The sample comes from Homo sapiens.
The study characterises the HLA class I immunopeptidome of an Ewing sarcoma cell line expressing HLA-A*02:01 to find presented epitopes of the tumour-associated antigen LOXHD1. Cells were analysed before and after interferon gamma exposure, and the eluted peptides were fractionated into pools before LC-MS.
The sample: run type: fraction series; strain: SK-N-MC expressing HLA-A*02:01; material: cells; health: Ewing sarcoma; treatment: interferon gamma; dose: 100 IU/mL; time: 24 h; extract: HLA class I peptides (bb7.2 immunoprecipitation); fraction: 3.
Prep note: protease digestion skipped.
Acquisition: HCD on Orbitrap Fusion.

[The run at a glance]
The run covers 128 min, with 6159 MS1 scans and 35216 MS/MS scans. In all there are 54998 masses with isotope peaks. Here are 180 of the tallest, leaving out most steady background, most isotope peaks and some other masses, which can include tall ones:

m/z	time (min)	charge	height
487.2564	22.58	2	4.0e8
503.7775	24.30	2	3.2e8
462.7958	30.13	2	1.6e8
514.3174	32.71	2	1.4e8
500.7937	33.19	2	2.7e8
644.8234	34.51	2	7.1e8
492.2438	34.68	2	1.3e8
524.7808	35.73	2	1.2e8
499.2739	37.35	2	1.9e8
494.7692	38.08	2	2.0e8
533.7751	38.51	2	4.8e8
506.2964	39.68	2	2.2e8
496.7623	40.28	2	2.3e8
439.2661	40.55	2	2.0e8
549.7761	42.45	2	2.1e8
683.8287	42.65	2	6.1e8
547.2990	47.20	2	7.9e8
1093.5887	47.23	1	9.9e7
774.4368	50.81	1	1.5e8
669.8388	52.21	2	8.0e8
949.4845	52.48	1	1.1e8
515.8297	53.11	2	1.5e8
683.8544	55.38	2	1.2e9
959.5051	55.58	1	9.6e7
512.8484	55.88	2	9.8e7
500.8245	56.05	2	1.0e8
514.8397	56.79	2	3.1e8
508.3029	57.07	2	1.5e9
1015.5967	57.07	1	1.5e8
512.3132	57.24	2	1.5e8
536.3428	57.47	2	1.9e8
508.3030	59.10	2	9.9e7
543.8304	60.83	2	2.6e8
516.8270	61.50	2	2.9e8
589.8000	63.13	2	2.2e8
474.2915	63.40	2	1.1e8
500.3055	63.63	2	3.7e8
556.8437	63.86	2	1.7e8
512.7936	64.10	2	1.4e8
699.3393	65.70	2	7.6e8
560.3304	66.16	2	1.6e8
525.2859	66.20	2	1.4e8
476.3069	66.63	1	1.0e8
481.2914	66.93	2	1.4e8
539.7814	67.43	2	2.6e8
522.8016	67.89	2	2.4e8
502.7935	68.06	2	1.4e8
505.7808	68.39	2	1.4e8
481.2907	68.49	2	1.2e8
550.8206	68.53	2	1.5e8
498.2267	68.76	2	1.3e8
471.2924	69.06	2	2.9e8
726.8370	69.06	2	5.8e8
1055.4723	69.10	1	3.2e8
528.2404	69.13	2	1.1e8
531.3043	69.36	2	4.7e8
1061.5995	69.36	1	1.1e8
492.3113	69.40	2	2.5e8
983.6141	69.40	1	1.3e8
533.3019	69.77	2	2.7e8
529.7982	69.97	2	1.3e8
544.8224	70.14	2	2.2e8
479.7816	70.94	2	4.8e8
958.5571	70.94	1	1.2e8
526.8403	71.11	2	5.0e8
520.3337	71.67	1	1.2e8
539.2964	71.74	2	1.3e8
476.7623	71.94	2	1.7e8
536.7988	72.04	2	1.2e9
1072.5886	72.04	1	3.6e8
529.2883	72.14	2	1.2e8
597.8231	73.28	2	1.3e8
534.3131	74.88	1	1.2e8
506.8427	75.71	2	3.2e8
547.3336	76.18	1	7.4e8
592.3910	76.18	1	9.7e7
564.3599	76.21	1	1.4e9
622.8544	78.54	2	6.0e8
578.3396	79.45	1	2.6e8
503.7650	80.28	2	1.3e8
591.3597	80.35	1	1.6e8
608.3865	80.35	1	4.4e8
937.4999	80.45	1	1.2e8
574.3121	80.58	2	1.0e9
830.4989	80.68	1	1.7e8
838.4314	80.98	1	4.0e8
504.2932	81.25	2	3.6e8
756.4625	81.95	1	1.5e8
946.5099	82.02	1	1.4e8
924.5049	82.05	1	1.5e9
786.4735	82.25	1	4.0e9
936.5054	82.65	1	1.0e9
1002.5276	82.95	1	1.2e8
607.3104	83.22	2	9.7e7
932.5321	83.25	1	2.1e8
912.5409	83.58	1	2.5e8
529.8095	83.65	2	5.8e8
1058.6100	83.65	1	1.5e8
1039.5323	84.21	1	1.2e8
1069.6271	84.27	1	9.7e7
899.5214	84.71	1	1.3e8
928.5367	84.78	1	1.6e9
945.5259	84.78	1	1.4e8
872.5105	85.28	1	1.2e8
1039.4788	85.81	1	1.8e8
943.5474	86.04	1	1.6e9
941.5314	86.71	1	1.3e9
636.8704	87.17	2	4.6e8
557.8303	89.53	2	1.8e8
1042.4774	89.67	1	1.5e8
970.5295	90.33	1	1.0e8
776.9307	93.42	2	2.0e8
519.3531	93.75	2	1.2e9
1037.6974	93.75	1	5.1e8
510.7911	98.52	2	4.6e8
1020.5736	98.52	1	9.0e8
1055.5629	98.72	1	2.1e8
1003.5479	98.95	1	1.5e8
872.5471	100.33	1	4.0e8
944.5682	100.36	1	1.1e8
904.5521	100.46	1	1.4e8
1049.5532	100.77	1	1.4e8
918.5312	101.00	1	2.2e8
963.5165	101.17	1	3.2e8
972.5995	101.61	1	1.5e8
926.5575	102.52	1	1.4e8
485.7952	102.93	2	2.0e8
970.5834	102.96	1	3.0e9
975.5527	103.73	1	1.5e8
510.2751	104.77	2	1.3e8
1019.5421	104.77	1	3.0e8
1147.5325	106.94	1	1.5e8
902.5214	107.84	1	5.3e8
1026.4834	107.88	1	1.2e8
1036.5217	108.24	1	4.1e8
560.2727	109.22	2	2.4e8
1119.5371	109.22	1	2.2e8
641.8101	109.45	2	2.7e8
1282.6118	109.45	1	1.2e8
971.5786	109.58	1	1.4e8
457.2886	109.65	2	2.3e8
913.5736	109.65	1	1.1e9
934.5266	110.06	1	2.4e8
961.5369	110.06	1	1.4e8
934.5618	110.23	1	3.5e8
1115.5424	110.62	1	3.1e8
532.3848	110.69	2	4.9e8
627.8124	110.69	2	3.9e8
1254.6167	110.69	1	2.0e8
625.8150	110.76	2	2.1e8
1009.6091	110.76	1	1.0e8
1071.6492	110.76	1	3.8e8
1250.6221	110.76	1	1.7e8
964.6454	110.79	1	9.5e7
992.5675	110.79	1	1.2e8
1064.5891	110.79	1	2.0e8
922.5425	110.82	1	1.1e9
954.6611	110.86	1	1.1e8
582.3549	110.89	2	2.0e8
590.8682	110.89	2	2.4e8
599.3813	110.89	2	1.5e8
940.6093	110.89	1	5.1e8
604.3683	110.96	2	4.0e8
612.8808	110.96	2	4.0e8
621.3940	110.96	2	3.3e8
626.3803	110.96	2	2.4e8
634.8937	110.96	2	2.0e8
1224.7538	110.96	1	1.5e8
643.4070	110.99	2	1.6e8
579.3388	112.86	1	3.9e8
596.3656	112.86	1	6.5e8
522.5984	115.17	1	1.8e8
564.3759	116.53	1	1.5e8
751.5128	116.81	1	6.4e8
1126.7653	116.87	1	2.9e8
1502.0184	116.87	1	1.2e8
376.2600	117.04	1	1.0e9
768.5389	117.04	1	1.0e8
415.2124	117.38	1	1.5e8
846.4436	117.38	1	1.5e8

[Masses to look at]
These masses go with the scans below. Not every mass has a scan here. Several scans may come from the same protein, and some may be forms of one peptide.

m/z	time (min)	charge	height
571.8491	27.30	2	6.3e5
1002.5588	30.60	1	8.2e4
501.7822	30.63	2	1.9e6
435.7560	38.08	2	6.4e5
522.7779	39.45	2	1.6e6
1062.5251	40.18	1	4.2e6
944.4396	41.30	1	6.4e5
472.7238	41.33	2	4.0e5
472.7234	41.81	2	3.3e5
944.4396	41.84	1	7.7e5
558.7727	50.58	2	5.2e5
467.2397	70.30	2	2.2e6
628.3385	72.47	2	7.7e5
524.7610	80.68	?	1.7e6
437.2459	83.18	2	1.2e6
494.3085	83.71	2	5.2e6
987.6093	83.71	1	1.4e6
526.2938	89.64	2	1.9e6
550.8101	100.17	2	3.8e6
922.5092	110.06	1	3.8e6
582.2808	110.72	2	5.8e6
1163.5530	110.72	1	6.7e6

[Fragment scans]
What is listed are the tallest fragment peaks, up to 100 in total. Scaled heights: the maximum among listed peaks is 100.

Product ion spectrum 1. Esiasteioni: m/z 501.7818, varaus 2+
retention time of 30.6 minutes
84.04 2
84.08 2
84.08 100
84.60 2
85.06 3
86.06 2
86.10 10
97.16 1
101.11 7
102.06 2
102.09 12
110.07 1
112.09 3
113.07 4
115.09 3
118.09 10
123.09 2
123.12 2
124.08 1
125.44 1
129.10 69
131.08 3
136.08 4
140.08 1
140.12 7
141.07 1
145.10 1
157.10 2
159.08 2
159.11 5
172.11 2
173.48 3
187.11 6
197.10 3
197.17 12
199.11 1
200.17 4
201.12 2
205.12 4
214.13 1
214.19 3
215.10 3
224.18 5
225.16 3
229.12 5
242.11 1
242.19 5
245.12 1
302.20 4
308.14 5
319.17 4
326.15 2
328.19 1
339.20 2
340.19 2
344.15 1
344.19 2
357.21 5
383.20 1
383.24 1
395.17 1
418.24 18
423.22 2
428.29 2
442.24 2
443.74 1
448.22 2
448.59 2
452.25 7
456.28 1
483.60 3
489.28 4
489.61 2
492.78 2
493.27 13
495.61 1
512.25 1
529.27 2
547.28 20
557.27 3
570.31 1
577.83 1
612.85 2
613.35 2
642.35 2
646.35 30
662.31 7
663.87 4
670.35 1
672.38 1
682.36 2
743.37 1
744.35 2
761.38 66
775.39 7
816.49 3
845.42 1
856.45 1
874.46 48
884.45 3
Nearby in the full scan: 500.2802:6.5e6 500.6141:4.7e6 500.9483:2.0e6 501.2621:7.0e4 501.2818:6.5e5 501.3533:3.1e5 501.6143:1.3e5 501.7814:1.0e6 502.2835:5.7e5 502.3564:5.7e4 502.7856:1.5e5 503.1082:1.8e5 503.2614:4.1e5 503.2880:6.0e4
Proposed peptide: KLDVEGRSV
How sure: very high
Source protein: Uveal autoantigen with coiled-coil domains and ankyrin repeats (UACA, Q9BZF9)
Ions assigned:
84.04  imm(E-H2O)
84.08  imm(K-NH3)
86.10  imm(L/I)
101.11  a1
102.06  imm(E)
112.09  imm(R-NH3)
118.09  y1
187.11  y2-H2O
201.12  int. LD-CO
205.12  y2
214.13  int. GR
214.19  a2
215.10  int. DV
224.18  b2-H2O
225.16  b2-NH3
229.12  int. LD
242.19  b2
328.19  int. LDV
339.20  b3-H2O
340.19  b3-NH3
344.15  int. DVE
344.19  y3-NH3
357.21  b3
418.24  y4
428.29  a4
442.24  int. VEGR
456.28  b4
492.78  precursor-H2O^2+
493.27  precursor-NH3^2+
529.27  y5-H2O
547.28  y5
642.35  b6
646.35  y6
743.37  y7-H2O
744.35  y7-NH3
761.38  y7
856.45  y8-H2O
874.46  y8

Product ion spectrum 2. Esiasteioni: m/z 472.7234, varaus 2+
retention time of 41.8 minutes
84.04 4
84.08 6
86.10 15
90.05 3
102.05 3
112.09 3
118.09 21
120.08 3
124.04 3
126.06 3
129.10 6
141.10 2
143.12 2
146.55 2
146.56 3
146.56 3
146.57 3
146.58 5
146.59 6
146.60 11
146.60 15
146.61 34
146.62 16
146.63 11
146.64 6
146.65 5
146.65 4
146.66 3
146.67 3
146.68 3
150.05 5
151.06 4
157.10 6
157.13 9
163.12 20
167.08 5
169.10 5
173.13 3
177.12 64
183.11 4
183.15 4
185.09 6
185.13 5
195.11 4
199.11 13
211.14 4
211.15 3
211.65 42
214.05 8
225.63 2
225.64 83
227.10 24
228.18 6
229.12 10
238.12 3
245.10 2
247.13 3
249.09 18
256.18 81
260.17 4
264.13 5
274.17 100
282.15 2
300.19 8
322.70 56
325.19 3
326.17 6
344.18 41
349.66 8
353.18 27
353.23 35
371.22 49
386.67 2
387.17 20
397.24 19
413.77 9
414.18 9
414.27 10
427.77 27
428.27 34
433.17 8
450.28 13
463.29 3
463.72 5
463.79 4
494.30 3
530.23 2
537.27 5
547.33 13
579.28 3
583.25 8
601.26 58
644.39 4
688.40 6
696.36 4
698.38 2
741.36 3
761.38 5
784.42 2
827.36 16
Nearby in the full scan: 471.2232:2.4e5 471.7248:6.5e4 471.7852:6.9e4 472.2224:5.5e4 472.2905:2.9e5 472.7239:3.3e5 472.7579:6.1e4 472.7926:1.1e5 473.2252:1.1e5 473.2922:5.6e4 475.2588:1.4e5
Proposed peptide: TM[+15.9949]PSPAPEV
How sure: very high
Source protein: Nuclear pore complex protein Nup98-Nup96 (NUP98, P52948)
Ions assigned:
84.04  imm(E-H2O)
102.05  imm(E)
118.09  y1
185.09  b2-CH4SO
229.12  y2-H2O
247.13  y2
249.09  b2
282.15  b3-CH4SO
326.17  y3-H2O
344.18  y3
433.17  b4
463.72  precursor-H2O^2+
530.23  b5
537.27  b6-CH4SO
583.25  b6-H2O
601.26  b6
696.36  y7
827.36  b8
Probable co-eluting peptide: RVPPPPPIA, 2+, precursor 472.29. Ions: y1 90.05, b2 256.18, y3 300.19, b3 353.23, y4 397.24, b4 450.28, y5 494.30, b5 547.33, b6 644.39, y7 688.40

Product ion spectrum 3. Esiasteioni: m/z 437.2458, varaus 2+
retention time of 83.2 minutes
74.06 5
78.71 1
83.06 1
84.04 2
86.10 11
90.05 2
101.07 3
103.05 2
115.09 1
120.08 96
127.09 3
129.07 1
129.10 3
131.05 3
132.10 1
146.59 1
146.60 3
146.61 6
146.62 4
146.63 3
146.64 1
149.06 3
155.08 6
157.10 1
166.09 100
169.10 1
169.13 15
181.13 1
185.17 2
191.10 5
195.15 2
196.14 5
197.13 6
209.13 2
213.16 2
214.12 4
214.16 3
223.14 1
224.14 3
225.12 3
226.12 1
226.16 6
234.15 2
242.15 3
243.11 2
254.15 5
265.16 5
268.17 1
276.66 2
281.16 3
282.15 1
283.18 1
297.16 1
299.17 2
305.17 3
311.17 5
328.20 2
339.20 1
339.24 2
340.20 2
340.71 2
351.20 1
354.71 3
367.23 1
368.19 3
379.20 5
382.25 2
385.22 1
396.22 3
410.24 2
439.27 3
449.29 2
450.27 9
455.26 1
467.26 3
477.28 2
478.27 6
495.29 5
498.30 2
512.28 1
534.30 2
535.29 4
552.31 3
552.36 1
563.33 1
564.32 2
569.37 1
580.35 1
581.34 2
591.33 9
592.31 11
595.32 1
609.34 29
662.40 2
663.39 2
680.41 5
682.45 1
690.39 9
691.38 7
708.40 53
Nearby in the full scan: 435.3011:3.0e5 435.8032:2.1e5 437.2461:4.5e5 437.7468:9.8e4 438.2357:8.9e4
Proposed peptide: QLGPVGGVF
How sure: very high
Source protein: Fatty acid synthase (FASN, P49327)
Ions assigned:
84.04  imm(Q-NH3)
86.10  imm(L/I)
101.07  a1
120.08  imm(F)
127.09  int. GP-CO
129.10  int. VG-CO
155.08  int. GP
157.10  int. VG
166.09  y1
169.13  int. PV-CO
197.13  int. PV
214.12  int. VGG
214.16  a2
224.14  b2-H2O
225.12  b2-NH3
242.15  b2
254.15  int. GPV
265.16  y2
268.17  int. LGP
281.16  b3-H2O
282.15  b3-NH3
299.17  b3
311.17  int. GPVG
367.23  int. LGPV
379.20  y4
396.22  b4
410.24  int. PVGGV
477.28  b5-H2O
478.27  y5
495.29  b5
534.30  b6-H2O
535.29  b6-NH3
552.31  b6
581.34  a7
591.33  b7-H2O
592.31  b7-NH3
609.34  b7
680.41  a8
690.39  b8-H2O
691.38  b8-NH3
708.40  b8

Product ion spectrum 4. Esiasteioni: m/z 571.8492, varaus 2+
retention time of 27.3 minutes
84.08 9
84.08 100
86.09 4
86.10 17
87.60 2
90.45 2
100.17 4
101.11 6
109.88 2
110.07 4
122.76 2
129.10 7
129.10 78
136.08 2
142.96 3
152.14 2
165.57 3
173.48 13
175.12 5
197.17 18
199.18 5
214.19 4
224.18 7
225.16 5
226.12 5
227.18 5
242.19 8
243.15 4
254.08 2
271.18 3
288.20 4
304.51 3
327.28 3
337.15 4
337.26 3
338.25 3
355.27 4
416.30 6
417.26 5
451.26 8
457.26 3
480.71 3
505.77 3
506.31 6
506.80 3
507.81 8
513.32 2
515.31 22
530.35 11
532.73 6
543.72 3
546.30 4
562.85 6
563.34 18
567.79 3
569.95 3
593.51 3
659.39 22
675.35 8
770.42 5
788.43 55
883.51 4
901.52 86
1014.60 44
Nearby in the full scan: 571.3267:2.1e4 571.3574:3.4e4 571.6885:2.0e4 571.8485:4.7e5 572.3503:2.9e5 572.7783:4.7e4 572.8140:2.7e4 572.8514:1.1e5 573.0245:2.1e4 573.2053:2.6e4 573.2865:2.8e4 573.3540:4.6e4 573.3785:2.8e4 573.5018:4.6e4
Proposed peptide: KLIEENKRL
How sure: very high
Source protein: Uveal autoantigen with coiled-coil domains and ankyrin repeats (UACA, Q9BZF9)
Ions assigned:
84.08  imm(K-NH3)
86.10  imm(L/I)
101.11  a1
199.18  int. LI-CO
214.19  a2
224.18  b2-H2O
225.16  b2-NH3
227.18  int. LI
242.19  b2
243.15  int. NK
271.18  y2-NH3
288.20  y2
327.28  a3
337.26  b3-H2O
338.25  b3-NH3
355.27  b3
416.30  y3
451.26  y7^2+
506.31  b8^2+
507.81  y8^2+
513.32  y4-NH3
530.35  y4
562.85  precursor-H2O^2+
563.34  precursor-NH3^2+
659.39  y5
770.42  y6-H2O
788.43  y6
883.51  y7-H2O
901.52  y7
1014.60  y8

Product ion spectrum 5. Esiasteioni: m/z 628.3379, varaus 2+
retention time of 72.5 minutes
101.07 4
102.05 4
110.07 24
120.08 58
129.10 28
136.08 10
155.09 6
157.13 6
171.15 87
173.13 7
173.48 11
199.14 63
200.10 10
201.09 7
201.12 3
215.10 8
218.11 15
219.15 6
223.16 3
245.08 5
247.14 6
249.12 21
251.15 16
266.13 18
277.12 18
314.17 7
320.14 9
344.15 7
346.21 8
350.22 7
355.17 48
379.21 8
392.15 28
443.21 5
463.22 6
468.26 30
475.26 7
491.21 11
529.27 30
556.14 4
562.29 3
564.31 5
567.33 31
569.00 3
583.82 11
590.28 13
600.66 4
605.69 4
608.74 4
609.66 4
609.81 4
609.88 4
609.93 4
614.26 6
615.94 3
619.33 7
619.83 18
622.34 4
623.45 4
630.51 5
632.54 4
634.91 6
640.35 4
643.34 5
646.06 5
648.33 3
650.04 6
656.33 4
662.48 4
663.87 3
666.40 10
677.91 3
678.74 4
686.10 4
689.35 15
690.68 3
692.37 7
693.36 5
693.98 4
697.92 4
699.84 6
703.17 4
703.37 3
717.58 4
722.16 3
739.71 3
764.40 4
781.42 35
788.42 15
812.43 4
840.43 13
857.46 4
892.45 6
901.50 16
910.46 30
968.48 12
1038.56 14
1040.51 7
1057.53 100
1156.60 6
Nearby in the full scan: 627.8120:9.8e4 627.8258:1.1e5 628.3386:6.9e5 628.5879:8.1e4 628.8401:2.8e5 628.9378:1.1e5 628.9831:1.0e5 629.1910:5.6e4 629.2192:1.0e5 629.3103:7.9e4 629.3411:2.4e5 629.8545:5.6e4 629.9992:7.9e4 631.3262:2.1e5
Proposed peptide: VVFEDVVLHQA
How sure: very high
Source protein: Fatty acid synthase (FASN, P49327)
Ions assigned:
101.07  imm(Q)
102.05  imm(E)
110.07  imm(H)
120.08  imm(F)
171.15  a2
199.14  b2
200.10  y2-H2O
201.09  y2-NH3
215.10  int. DV
218.11  y2
219.15  int. VF-CO
223.16  int. LH-CO
245.08  int. ED
247.14  int. VF
249.12  int. FE-CO
251.15  int. LH
266.13  int. HQ
277.12  int. FE
314.17  int. DVV
344.15  int. EDV
346.21  b3
350.22  int. VLH
355.17  y3
379.21  int. LHQ
392.15  int. FED
443.21  int. EDVV
468.26  y4
475.26  b4
491.21  int. VFED
529.27  y9^2+
562.29  a5
567.33  y5
583.82  b10^2+
590.28  b5
619.33  precursor-H2O^2+
619.83  precursor-NH3^2+
666.40  y6
689.35  b6
764.40  y7-NH3
781.42  y7
788.42  b7
892.45  y8-H2O
901.50  b8
910.46  y8
1038.56  b9
1040.51  y9-NH3
1057.53  y9
1156.60  y10

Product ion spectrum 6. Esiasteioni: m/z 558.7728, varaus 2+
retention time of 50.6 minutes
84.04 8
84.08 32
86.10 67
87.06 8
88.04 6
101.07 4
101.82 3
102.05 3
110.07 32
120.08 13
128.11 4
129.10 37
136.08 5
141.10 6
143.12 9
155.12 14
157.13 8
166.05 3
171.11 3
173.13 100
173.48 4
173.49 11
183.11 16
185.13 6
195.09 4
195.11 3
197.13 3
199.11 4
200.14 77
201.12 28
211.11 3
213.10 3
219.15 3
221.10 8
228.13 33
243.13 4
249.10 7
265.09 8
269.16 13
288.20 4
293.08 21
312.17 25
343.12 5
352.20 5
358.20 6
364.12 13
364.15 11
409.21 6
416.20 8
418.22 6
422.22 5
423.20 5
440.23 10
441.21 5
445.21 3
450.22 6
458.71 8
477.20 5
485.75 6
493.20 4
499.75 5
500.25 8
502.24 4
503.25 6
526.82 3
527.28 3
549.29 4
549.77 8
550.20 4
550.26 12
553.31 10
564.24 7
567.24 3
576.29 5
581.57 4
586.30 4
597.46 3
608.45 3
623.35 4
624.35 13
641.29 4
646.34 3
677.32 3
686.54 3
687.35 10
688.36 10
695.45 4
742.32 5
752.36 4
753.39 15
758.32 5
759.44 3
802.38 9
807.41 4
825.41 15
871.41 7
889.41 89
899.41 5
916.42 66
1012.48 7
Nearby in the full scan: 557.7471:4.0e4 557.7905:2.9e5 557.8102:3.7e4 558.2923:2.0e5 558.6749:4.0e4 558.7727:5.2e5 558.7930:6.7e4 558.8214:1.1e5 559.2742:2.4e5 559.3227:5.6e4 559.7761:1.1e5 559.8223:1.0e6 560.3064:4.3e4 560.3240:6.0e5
Proposed peptide: NISDTGIM[+15.9949]HL
How sure: very high
Source protein: F-box/LRR-repeat protein 14 (FBXL14, Q8N1E6)
Ions assigned:
86.10  imm(L/I)
87.06  a1
88.04  imm(D)
110.07  imm(H)
200.14  a2
211.11  b2-NH3
228.13  b2
269.16  y2
352.20  y3-CH4SO
416.20  y3
445.21  y8^2+
549.77  precursor-H2O^2+
550.26  precursor-NH3^2+
586.30  y5
623.35  y6-CH4SO
687.35  y6
802.38  y7
825.41  y8-CH4SO
871.41  y8-H2O
889.41  y8

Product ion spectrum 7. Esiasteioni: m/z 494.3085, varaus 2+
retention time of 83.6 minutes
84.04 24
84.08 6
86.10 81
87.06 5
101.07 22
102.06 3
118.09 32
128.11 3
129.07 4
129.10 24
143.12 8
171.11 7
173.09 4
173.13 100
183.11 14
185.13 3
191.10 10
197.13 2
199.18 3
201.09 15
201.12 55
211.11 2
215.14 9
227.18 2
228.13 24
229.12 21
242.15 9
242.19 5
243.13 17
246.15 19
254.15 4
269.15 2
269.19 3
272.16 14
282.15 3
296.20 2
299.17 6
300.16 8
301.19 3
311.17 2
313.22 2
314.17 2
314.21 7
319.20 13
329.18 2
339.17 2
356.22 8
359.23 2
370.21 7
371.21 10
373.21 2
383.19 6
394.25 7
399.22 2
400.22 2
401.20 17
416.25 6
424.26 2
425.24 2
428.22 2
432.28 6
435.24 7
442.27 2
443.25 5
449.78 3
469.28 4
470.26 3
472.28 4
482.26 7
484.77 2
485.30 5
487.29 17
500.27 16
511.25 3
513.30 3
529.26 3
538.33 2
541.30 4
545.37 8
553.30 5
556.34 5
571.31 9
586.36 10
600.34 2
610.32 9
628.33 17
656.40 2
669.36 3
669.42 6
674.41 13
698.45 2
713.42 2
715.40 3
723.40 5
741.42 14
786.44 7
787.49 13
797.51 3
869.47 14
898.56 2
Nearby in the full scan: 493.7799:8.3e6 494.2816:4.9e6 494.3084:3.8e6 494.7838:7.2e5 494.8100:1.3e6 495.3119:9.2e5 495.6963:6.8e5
Proposed peptide: DILTLLKTA
How sure: very high
Source protein: Uveal autoantigen with coiled-coil domains and ankyrin repeats (UACA, Q9BZF9)
Ions assigned:
84.08  imm(K-NH3)
86.10  imm(L/I)
173.09  y2-H2O
191.10  y2
201.12  a2
211.11  b2-H2O
229.12  b2
301.19  y3-H2O
314.21  a3
319.20  y3
425.24  b4-H2O
432.28  y4
443.25  b4
449.78  b8^2+
485.30  precursor-H2O^2+
538.33  b5-H2O
545.37  y5
556.34  b5
669.42  b6
797.51  b7
898.56  b8
Probable co-eluting peptide: SLAEVAGLQV, 2+, precursor 493.78. Ions: y1 118.09, y2 246.15, b3 272.16, y3 359.23, b4 401.20, y4 416.25, y5 487.29, b5 500.27, b6 571.31, y6 586.36, b7 628.33, y7 715.40, b8 741.42, y8 786.44, b9 869.47

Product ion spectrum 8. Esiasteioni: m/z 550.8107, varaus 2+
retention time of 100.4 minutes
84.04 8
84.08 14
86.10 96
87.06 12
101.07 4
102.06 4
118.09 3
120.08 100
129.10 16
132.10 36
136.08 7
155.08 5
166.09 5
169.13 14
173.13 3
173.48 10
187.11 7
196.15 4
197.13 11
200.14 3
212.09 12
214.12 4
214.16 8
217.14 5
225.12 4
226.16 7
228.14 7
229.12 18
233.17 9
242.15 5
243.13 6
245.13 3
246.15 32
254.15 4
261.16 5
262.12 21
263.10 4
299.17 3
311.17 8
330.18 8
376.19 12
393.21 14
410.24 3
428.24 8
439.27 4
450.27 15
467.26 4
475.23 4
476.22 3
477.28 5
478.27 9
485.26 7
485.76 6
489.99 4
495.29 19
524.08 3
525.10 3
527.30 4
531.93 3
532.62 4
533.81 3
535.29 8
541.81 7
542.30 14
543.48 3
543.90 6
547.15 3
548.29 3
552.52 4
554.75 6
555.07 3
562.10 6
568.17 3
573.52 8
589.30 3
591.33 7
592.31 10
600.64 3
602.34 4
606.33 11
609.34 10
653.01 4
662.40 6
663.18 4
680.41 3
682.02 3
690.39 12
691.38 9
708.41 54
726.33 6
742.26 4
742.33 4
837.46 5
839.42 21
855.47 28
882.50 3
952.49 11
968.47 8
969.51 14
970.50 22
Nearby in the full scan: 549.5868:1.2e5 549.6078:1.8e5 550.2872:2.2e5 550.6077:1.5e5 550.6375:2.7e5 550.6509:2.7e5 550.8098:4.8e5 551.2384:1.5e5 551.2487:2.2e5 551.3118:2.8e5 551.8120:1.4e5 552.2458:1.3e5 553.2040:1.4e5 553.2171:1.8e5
Relative to scan 3, the neutral mass is about 227.13 Da heavier. Shared peaks include scan 3's b2, b3, b5, b7 and b8. Shifted by that mass: that scan's y1 to 393.21 (y3 here), y4 to 606.33 (y6 here).
Proposed peptide: QLGPVGGVFNL
How sure: very high
Source protein: Fatty acid synthase (FASN, P49327)
Ions assigned:
84.04  imm(Q-NH3)
86.10  imm(L/I)
87.06  imm(N)
101.07  a1
120.08  imm(F)
132.10  y1
155.08  int. GP
169.13  int. PV-CO
197.13  int. PV
214.12  int. VGG
214.16  a2
225.12  b2-NH3
228.14  y2-H2O
229.12  y2-NH3
242.15  b2
246.15  y2
254.15  int. GPV
262.12  int. FN
299.17  b3
311.17  int. GPVG
376.19  y3-NH3
393.21  y3
410.24  int. PVGGV
477.28  b5-H2O
478.27  b5-NH3
495.29  b5
535.29  b6-NH3
541.81  precursor-H2O^2+
542.30  precursor-NH3^2+
589.30  y6-NH3
591.33  b7-H2O
592.31  b7-NH3
606.33  y6
609.34  b7
680.41  a8
690.39  b8-H2O
691.38  b8-NH3
708.41  b8
837.46  b9-H2O
855.47  b9
952.49  b10-NH3
969.51  b10

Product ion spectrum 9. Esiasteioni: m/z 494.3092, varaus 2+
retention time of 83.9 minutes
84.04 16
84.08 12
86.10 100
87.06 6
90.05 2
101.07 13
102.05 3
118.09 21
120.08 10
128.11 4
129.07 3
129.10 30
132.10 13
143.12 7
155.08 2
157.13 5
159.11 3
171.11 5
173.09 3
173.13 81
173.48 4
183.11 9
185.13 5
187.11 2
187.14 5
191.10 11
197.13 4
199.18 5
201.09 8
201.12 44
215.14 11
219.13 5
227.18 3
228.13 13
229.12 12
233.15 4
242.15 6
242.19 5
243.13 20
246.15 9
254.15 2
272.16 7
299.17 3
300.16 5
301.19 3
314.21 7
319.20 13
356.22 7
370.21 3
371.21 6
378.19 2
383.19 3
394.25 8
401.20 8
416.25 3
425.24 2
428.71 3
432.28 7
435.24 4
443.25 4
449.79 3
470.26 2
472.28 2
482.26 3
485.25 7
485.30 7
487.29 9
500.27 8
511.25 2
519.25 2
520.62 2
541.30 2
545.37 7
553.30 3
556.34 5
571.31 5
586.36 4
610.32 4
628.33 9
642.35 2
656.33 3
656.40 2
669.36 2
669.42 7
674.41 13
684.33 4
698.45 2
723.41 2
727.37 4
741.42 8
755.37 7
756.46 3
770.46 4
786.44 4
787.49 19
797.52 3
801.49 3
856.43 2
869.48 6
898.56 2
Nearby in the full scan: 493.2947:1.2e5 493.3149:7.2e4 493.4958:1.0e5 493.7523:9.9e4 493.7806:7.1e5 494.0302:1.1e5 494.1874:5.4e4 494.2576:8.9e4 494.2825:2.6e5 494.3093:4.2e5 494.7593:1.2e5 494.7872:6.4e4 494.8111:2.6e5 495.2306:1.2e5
The same precursor as scan 7 and at about the same time. The peaks in common include scan 7's b6, b7, b8, b8^2+, y2, y3, y4 and y5.
Proposed peptide: DILTLLKTA
How sure: very high
Source protein: Uveal autoantigen with coiled-coil domains and ankyrin repeats (UACA, Q9BZF9)
Ions assigned:
84.08  imm(K-NH3)
86.10  imm(L/I)
90.05  y1
173.09  y2-H2O
191.10  y2
201.12  a2
229.12  b2
301.19  y3-H2O
314.21  a3
319.20  y3
425.24  b4-H2O
432.28  y4
443.25  b4
449.79  b8^2+
485.30  precursor-H2O^2+
545.37  y5
556.34  b5
669.42  b6
797.52  b7
898.56  b8
Probable co-eluting peptide: SLAEVAGLQV, 2+, precursor 493.78. Ions: y1 118.09, y2 246.15, b3 272.16, b4 401.20, y4 416.25, y5 487.29, b5 500.27, b6 571.31, y6 586.36, b7 628.33, b8 741.42, y8 786.44, b9 869.48

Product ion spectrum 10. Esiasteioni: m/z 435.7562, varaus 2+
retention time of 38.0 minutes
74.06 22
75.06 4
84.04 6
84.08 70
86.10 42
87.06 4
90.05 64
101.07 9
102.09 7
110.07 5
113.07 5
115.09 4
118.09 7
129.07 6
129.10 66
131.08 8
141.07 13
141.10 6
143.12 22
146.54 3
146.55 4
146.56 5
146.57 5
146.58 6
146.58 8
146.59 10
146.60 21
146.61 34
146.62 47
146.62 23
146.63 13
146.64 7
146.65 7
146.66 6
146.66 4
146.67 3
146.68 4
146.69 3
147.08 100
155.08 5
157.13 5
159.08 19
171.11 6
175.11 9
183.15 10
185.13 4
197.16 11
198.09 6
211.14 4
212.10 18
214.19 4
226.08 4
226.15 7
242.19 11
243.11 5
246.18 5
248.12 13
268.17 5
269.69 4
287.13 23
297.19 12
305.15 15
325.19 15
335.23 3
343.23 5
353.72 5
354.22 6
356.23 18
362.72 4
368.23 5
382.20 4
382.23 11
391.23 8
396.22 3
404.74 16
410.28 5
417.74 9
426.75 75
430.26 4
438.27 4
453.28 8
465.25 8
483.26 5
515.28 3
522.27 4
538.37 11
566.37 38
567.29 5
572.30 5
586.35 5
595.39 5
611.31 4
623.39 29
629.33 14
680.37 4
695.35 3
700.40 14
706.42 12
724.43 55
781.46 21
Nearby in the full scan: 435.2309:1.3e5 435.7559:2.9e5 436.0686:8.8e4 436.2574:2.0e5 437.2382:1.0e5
Proposed peptide: KIGGPLGTGA
How sure: very high
Source protein: Nuclear pore complex protein Nup98-Nup96 (NUP98, P52948)
Ions assigned:
74.06  imm(T)
84.08  imm(K-NH3)
86.10  imm(L/I)
90.05  y1
129.07  y2-H2O
131.08  int. GT-CO
141.07  int. GT-H2O
143.12  int. IG-CO
147.08  y2
155.08  int. GP
159.08  int. GT
171.11  int. IG
183.15  int. PL-CO
211.14  int. PL
212.10  int. GGP
214.19  a2
242.19  b2
248.12  y3
268.17  int. GPL
287.13  y4-H2O
305.15  y4
325.19  int. IGGP
353.72  b8-H2O^2+
356.23  b4
362.72  b8^2+
382.23  b9-H2O^2+
391.23  b9^2+
426.75  precursor-H2O^2+
453.28  b5
515.28  y6
538.37  a6
566.37  b6
572.30  y7
595.39  a7
611.31  y8-H2O
623.39  b7
629.33  y8
706.42  b8-H2O
724.43  b8
781.46  b9

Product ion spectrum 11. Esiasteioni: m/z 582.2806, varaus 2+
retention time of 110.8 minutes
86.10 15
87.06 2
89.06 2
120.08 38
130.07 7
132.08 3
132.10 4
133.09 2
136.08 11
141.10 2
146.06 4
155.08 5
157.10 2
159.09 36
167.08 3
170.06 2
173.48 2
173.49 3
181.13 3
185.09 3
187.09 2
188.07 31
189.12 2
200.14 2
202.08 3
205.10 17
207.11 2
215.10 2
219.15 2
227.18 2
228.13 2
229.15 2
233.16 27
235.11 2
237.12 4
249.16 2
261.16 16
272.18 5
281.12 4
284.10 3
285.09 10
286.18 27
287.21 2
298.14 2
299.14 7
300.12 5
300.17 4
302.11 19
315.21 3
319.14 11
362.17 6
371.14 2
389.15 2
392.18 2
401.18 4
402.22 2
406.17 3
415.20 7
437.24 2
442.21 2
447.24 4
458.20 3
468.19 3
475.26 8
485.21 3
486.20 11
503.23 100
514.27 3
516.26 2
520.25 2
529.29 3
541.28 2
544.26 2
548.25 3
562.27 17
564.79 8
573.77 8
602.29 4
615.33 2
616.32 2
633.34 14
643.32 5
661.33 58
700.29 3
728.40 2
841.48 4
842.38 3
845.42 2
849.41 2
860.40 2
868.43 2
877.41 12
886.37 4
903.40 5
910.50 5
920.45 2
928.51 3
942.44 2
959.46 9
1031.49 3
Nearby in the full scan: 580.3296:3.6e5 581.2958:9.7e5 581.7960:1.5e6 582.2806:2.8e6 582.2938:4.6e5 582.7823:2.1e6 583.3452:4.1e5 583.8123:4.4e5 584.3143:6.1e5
Proposed peptide: FLWDVPSNW
How sure: very high
Source protein: Fatty acid synthase (FASN, P49327)
Ions assigned:
86.10  imm(L/I)
87.06  imm(N)
120.08  imm(F)
157.10  int. PS-CO
159.09  imm(W)
167.08  int. PS-H2O
185.09  int. PS
187.09  y1-H2O
202.08  int. SN
205.10  y1
215.10  int. DV
233.16  a2
261.16  b2
272.18  int. LW-CO
281.12  int. PSN-H2O
299.14  int. PSN
300.17  int. LW
302.11  y2-NH3
319.14  y2
389.15  y3-NH3
401.18  int. WDV
406.17  y3
415.20  int. LWD
447.24  b3
485.21  y4-H2O
486.20  y4-NH3
503.23  y4
514.27  int. LWDV
544.26  b4-H2O
562.27  b4
573.77  precursor-NH3^2+
602.29  y5
633.34  a5
643.32  b5-H2O
661.33  b5
700.29  y6-NH3
845.42  b7
886.37  y7-NH3
903.40  y7
942.44  b8-NH3
959.46  b8

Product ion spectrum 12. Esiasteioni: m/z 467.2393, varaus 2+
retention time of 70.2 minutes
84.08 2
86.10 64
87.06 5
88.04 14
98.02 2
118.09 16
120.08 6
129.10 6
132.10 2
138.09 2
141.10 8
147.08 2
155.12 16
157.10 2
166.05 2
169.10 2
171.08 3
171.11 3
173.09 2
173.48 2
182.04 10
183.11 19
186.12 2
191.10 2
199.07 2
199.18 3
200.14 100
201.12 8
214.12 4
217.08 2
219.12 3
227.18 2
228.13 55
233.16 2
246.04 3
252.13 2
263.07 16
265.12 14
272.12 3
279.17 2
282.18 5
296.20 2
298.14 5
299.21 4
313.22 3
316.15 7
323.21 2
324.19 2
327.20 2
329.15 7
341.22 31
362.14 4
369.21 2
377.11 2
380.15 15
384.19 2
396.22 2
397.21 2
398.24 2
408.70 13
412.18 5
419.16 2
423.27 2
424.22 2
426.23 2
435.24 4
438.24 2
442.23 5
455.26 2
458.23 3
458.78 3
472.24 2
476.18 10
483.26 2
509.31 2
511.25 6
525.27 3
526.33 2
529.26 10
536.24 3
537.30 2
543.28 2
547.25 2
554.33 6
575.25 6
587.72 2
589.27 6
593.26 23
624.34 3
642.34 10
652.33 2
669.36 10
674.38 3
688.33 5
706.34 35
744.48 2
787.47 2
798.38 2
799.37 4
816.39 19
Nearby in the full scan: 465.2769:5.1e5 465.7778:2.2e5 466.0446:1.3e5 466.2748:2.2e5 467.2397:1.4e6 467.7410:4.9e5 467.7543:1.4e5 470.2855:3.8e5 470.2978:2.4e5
Proposed peptide: NLIGGVDM[+15.9949]V
How sure: very high
Source protein: Fatty acid synthase (FASN, P49327)
Ions assigned:
86.10  imm(L/I)
87.06  a1
88.04  imm(D)
118.09  y1
129.10  int. GV-CO
157.10  int. GV
171.11  int. IG
199.18  int. LI-CO
200.14  a2
201.12  y2-CH4SO
214.12  int. GGV
227.18  int. LI
228.13  b2
263.07  int. DM[+15.9949]
265.12  y2
272.12  int. GVD
313.22  a3
316.15  y3-CH4SO
323.21  b3-H2O
324.19  b3-NH3
327.20  int. IGGV
329.15  int. GGVD
341.22  b3
362.14  y3-H2O
380.15  y3
398.24  b4
419.16  int. GVDM[+15.9949]
435.24  precursor-CH4SO^2+
438.24  b5-NH3
455.26  b5
458.23  precursor-H2O^2+
472.24  y5-CH4SO
526.33  a6
529.26  y6-CH4SO
536.24  y5
537.30  b6-NH3
554.33  b6
575.25  y6-H2O
593.26  y6
642.34  y7-CH4SO
652.33  b7-NH3
669.36  b7
688.33  y7-H2O
706.34  y7
798.38  b8-H2O
799.37  b8-NH3
816.39  b8

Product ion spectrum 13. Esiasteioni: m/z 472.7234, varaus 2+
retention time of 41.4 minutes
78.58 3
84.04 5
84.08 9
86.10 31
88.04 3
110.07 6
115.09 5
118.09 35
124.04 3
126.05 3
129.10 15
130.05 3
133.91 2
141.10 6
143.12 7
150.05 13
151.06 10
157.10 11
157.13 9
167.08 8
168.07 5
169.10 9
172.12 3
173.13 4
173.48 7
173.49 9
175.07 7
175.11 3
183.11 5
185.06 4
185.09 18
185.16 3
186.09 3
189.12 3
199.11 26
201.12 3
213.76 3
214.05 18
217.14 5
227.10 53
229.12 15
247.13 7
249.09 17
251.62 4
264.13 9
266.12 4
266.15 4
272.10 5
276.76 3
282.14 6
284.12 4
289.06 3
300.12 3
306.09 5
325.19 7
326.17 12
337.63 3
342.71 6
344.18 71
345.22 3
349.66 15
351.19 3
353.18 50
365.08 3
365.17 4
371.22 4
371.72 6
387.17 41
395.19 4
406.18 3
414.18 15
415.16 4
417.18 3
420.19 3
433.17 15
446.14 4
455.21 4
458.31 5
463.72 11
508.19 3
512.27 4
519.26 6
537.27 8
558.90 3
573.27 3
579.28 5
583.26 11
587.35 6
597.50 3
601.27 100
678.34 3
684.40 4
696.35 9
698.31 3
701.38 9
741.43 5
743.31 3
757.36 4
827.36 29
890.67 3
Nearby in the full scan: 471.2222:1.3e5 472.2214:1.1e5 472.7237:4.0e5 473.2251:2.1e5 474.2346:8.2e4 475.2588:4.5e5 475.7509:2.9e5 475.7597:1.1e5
The same precursor as scan 2 and at about the same time. Recurring here: scan 2's b2, b4, b6, b8, y1, y2, y3 and y7.
Proposed peptide: TM[+15.9949]PSPAPEV
How sure: very high
Source protein: Nuclear pore complex protein Nup98-Nup96 (NUP98, P52948)
Ions assigned:
84.04  imm(E-H2O)
118.09  y1
185.09  b2-CH4SO
229.12  y2-H2O
247.13  y2
249.09  b2
266.15  int. PAP
282.14  b3-CH4SO
326.17  y3-H2O
344.18  y3
353.18  int. PSPA
395.19  int. PAPE
415.16  b4-H2O
433.17  b4
463.72  precursor-H2O^2+
512.27  y5
537.27  b6-CH4SO
573.27  a6
579.28  int. PSPAPE
583.26  b6-H2O
601.27  b6
678.34  y7-H2O
696.35  y7
698.31  b7
827.36  b8

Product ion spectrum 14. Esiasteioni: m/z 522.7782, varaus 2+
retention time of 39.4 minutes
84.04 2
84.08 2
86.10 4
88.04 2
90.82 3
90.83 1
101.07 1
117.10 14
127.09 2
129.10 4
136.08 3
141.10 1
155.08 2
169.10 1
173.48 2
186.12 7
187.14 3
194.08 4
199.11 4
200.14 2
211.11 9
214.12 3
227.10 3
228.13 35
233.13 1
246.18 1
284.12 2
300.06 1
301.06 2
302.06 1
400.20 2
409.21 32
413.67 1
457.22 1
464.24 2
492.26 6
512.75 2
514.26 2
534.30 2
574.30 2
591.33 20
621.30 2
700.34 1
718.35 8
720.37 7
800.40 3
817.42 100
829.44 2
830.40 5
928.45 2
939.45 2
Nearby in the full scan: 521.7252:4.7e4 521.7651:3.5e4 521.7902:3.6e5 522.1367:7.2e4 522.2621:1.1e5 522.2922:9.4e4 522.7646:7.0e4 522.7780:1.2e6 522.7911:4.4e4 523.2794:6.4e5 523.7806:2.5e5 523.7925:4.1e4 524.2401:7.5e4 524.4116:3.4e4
Proposed peptide: VQPEGPYRV
How sure: very high
Source protein: Fatty acid synthase (FASN, P49327)
Ions assigned:
84.04  imm(E-H2O)
101.07  imm(Q)
127.09  int. GP-CO
136.08  imm(Y)
155.08  int. GP
199.11  int. PE-CO
200.14  a2
211.11  b2-NH3
227.10  int. PE
228.13  b2
284.12  int. PEG
409.21  y7^2+
464.24  b8^2+
514.26  precursor-NH3^2+
534.30  y4
574.30  y5-NH3
591.33  y5
700.34  int. PEGPYR
720.37  y6
800.40  y7-NH3
817.42  y7
928.45  y8-NH3

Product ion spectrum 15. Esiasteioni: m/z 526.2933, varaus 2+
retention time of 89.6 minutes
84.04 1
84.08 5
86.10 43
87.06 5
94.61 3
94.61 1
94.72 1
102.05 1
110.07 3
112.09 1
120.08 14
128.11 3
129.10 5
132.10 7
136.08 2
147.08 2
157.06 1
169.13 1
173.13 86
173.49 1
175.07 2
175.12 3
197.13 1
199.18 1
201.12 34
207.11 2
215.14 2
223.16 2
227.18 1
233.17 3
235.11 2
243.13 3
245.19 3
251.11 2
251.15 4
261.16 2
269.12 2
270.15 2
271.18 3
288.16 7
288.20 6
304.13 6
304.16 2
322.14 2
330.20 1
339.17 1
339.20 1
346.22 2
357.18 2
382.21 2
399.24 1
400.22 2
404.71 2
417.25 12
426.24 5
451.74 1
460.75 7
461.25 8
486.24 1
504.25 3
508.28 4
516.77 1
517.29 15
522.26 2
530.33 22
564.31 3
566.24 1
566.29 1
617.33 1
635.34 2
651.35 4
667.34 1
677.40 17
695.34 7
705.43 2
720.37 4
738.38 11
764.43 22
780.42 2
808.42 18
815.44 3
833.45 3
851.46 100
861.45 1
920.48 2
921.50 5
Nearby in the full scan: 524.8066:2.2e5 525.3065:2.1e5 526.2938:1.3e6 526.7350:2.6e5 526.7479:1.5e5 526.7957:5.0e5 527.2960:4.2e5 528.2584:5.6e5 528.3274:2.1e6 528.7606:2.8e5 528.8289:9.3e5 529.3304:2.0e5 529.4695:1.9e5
Proposed peptide: SLSSFLERL
How sure: very high
Source protein: Sorting nexin-25 (SNX25, Q9H3E2)
Ions assigned:
84.04  imm(E-H2O)
86.10  imm(L/I)
102.05  imm(E)
112.09  imm(R-NH3)
120.08  imm(F)
132.10  y1
147.08  int. SS-CO
157.06  int. SS-H2O
173.13  a2
175.07  int. SS
201.12  b2
207.11  int. SF-CO
215.14  int. LE-CO
233.17  int. FL-CO
235.11  int. SF
243.13  int. LE
261.16  int. FL
270.15  b3-H2O
271.18  y2-NH3
288.16  b3
288.20  y2
304.13  int. SSF-H2O
322.14  int. SSF
339.20  y5^2+
357.18  b4-H2O
399.24  y3-H2O
400.22  y3-NH3
417.25  y3
426.24  y7^2+
451.74  b8-H2O^2+
460.75  b8^2+
504.25  b5-H2O
517.29  precursor-H2O^2+
522.26  b5
530.33  y4
617.33  b6-H2O
635.34  b6
677.40  y5
764.43  y6
833.45  y7-H2O
851.46  y7
920.48  b8

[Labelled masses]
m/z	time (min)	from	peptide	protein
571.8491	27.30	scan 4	KLIEENKRL	UACA
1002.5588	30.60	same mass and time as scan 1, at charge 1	KLDVEGRSV	UACA
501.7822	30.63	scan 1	KLDVEGRSV	UACA
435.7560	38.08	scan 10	KIGGPLGTGA	NUP98
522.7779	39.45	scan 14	VQPEGPYRV	FASN
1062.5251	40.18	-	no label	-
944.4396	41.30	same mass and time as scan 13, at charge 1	TM[+15.9949]PSPAPEV	NUP98
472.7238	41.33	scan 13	TM[+15.9949]PSPAPEV	NUP98
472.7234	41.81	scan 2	TM[+15.9949]PSPAPEV	NUP98
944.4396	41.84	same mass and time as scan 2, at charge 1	TM[+15.9949]PSPAPEV	NUP98
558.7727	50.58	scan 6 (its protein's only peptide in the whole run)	NISDTGIM[+15.9949]HL	FBXL14 (rests on one peptide)
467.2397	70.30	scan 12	NLIGGVDM[+15.9949]V	FASN
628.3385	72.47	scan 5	VVFEDVVLHQA	FASN
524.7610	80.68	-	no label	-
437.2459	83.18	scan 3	QLGPVGGVF	FASN
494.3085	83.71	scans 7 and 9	DILTLLKTA	UACA
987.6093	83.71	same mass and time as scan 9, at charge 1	DILTLLKTA	UACA
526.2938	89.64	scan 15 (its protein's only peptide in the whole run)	SLSSFLERL	SNX25 (rests on one peptide)
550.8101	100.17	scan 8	QLGPVGGVFNL	FASN
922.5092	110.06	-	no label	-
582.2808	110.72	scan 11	FLWDVPSNW	FASN
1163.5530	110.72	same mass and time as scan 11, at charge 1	FLWDVPSNW	FASN

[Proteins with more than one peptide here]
- Scans 1, 4, 7 and 9: 3 peptides of Uveal autoantigen with coiled-coil domains and ankyrin repeats (UACA, Q9BZF9). These scans cover residues 63-71, 247-255 and 583-591 of its 1416 residues.
- Scans 2, 10 and 13: 2 peptides of Nuclear pore complex protein Nup98-Nup96 (NUP98, P52948). These scans cover residues 455-464 and 1096-1104 of its 1817 residues.
- Scans 3, 5, 8, 11, 12 and 14: 6 peptides of Fatty acid synthase (FASN, P49327). These scans cover residues 25-33, 912-922, 1632-1640, 1961-1971 and 2296-2304 of its 2511 residues.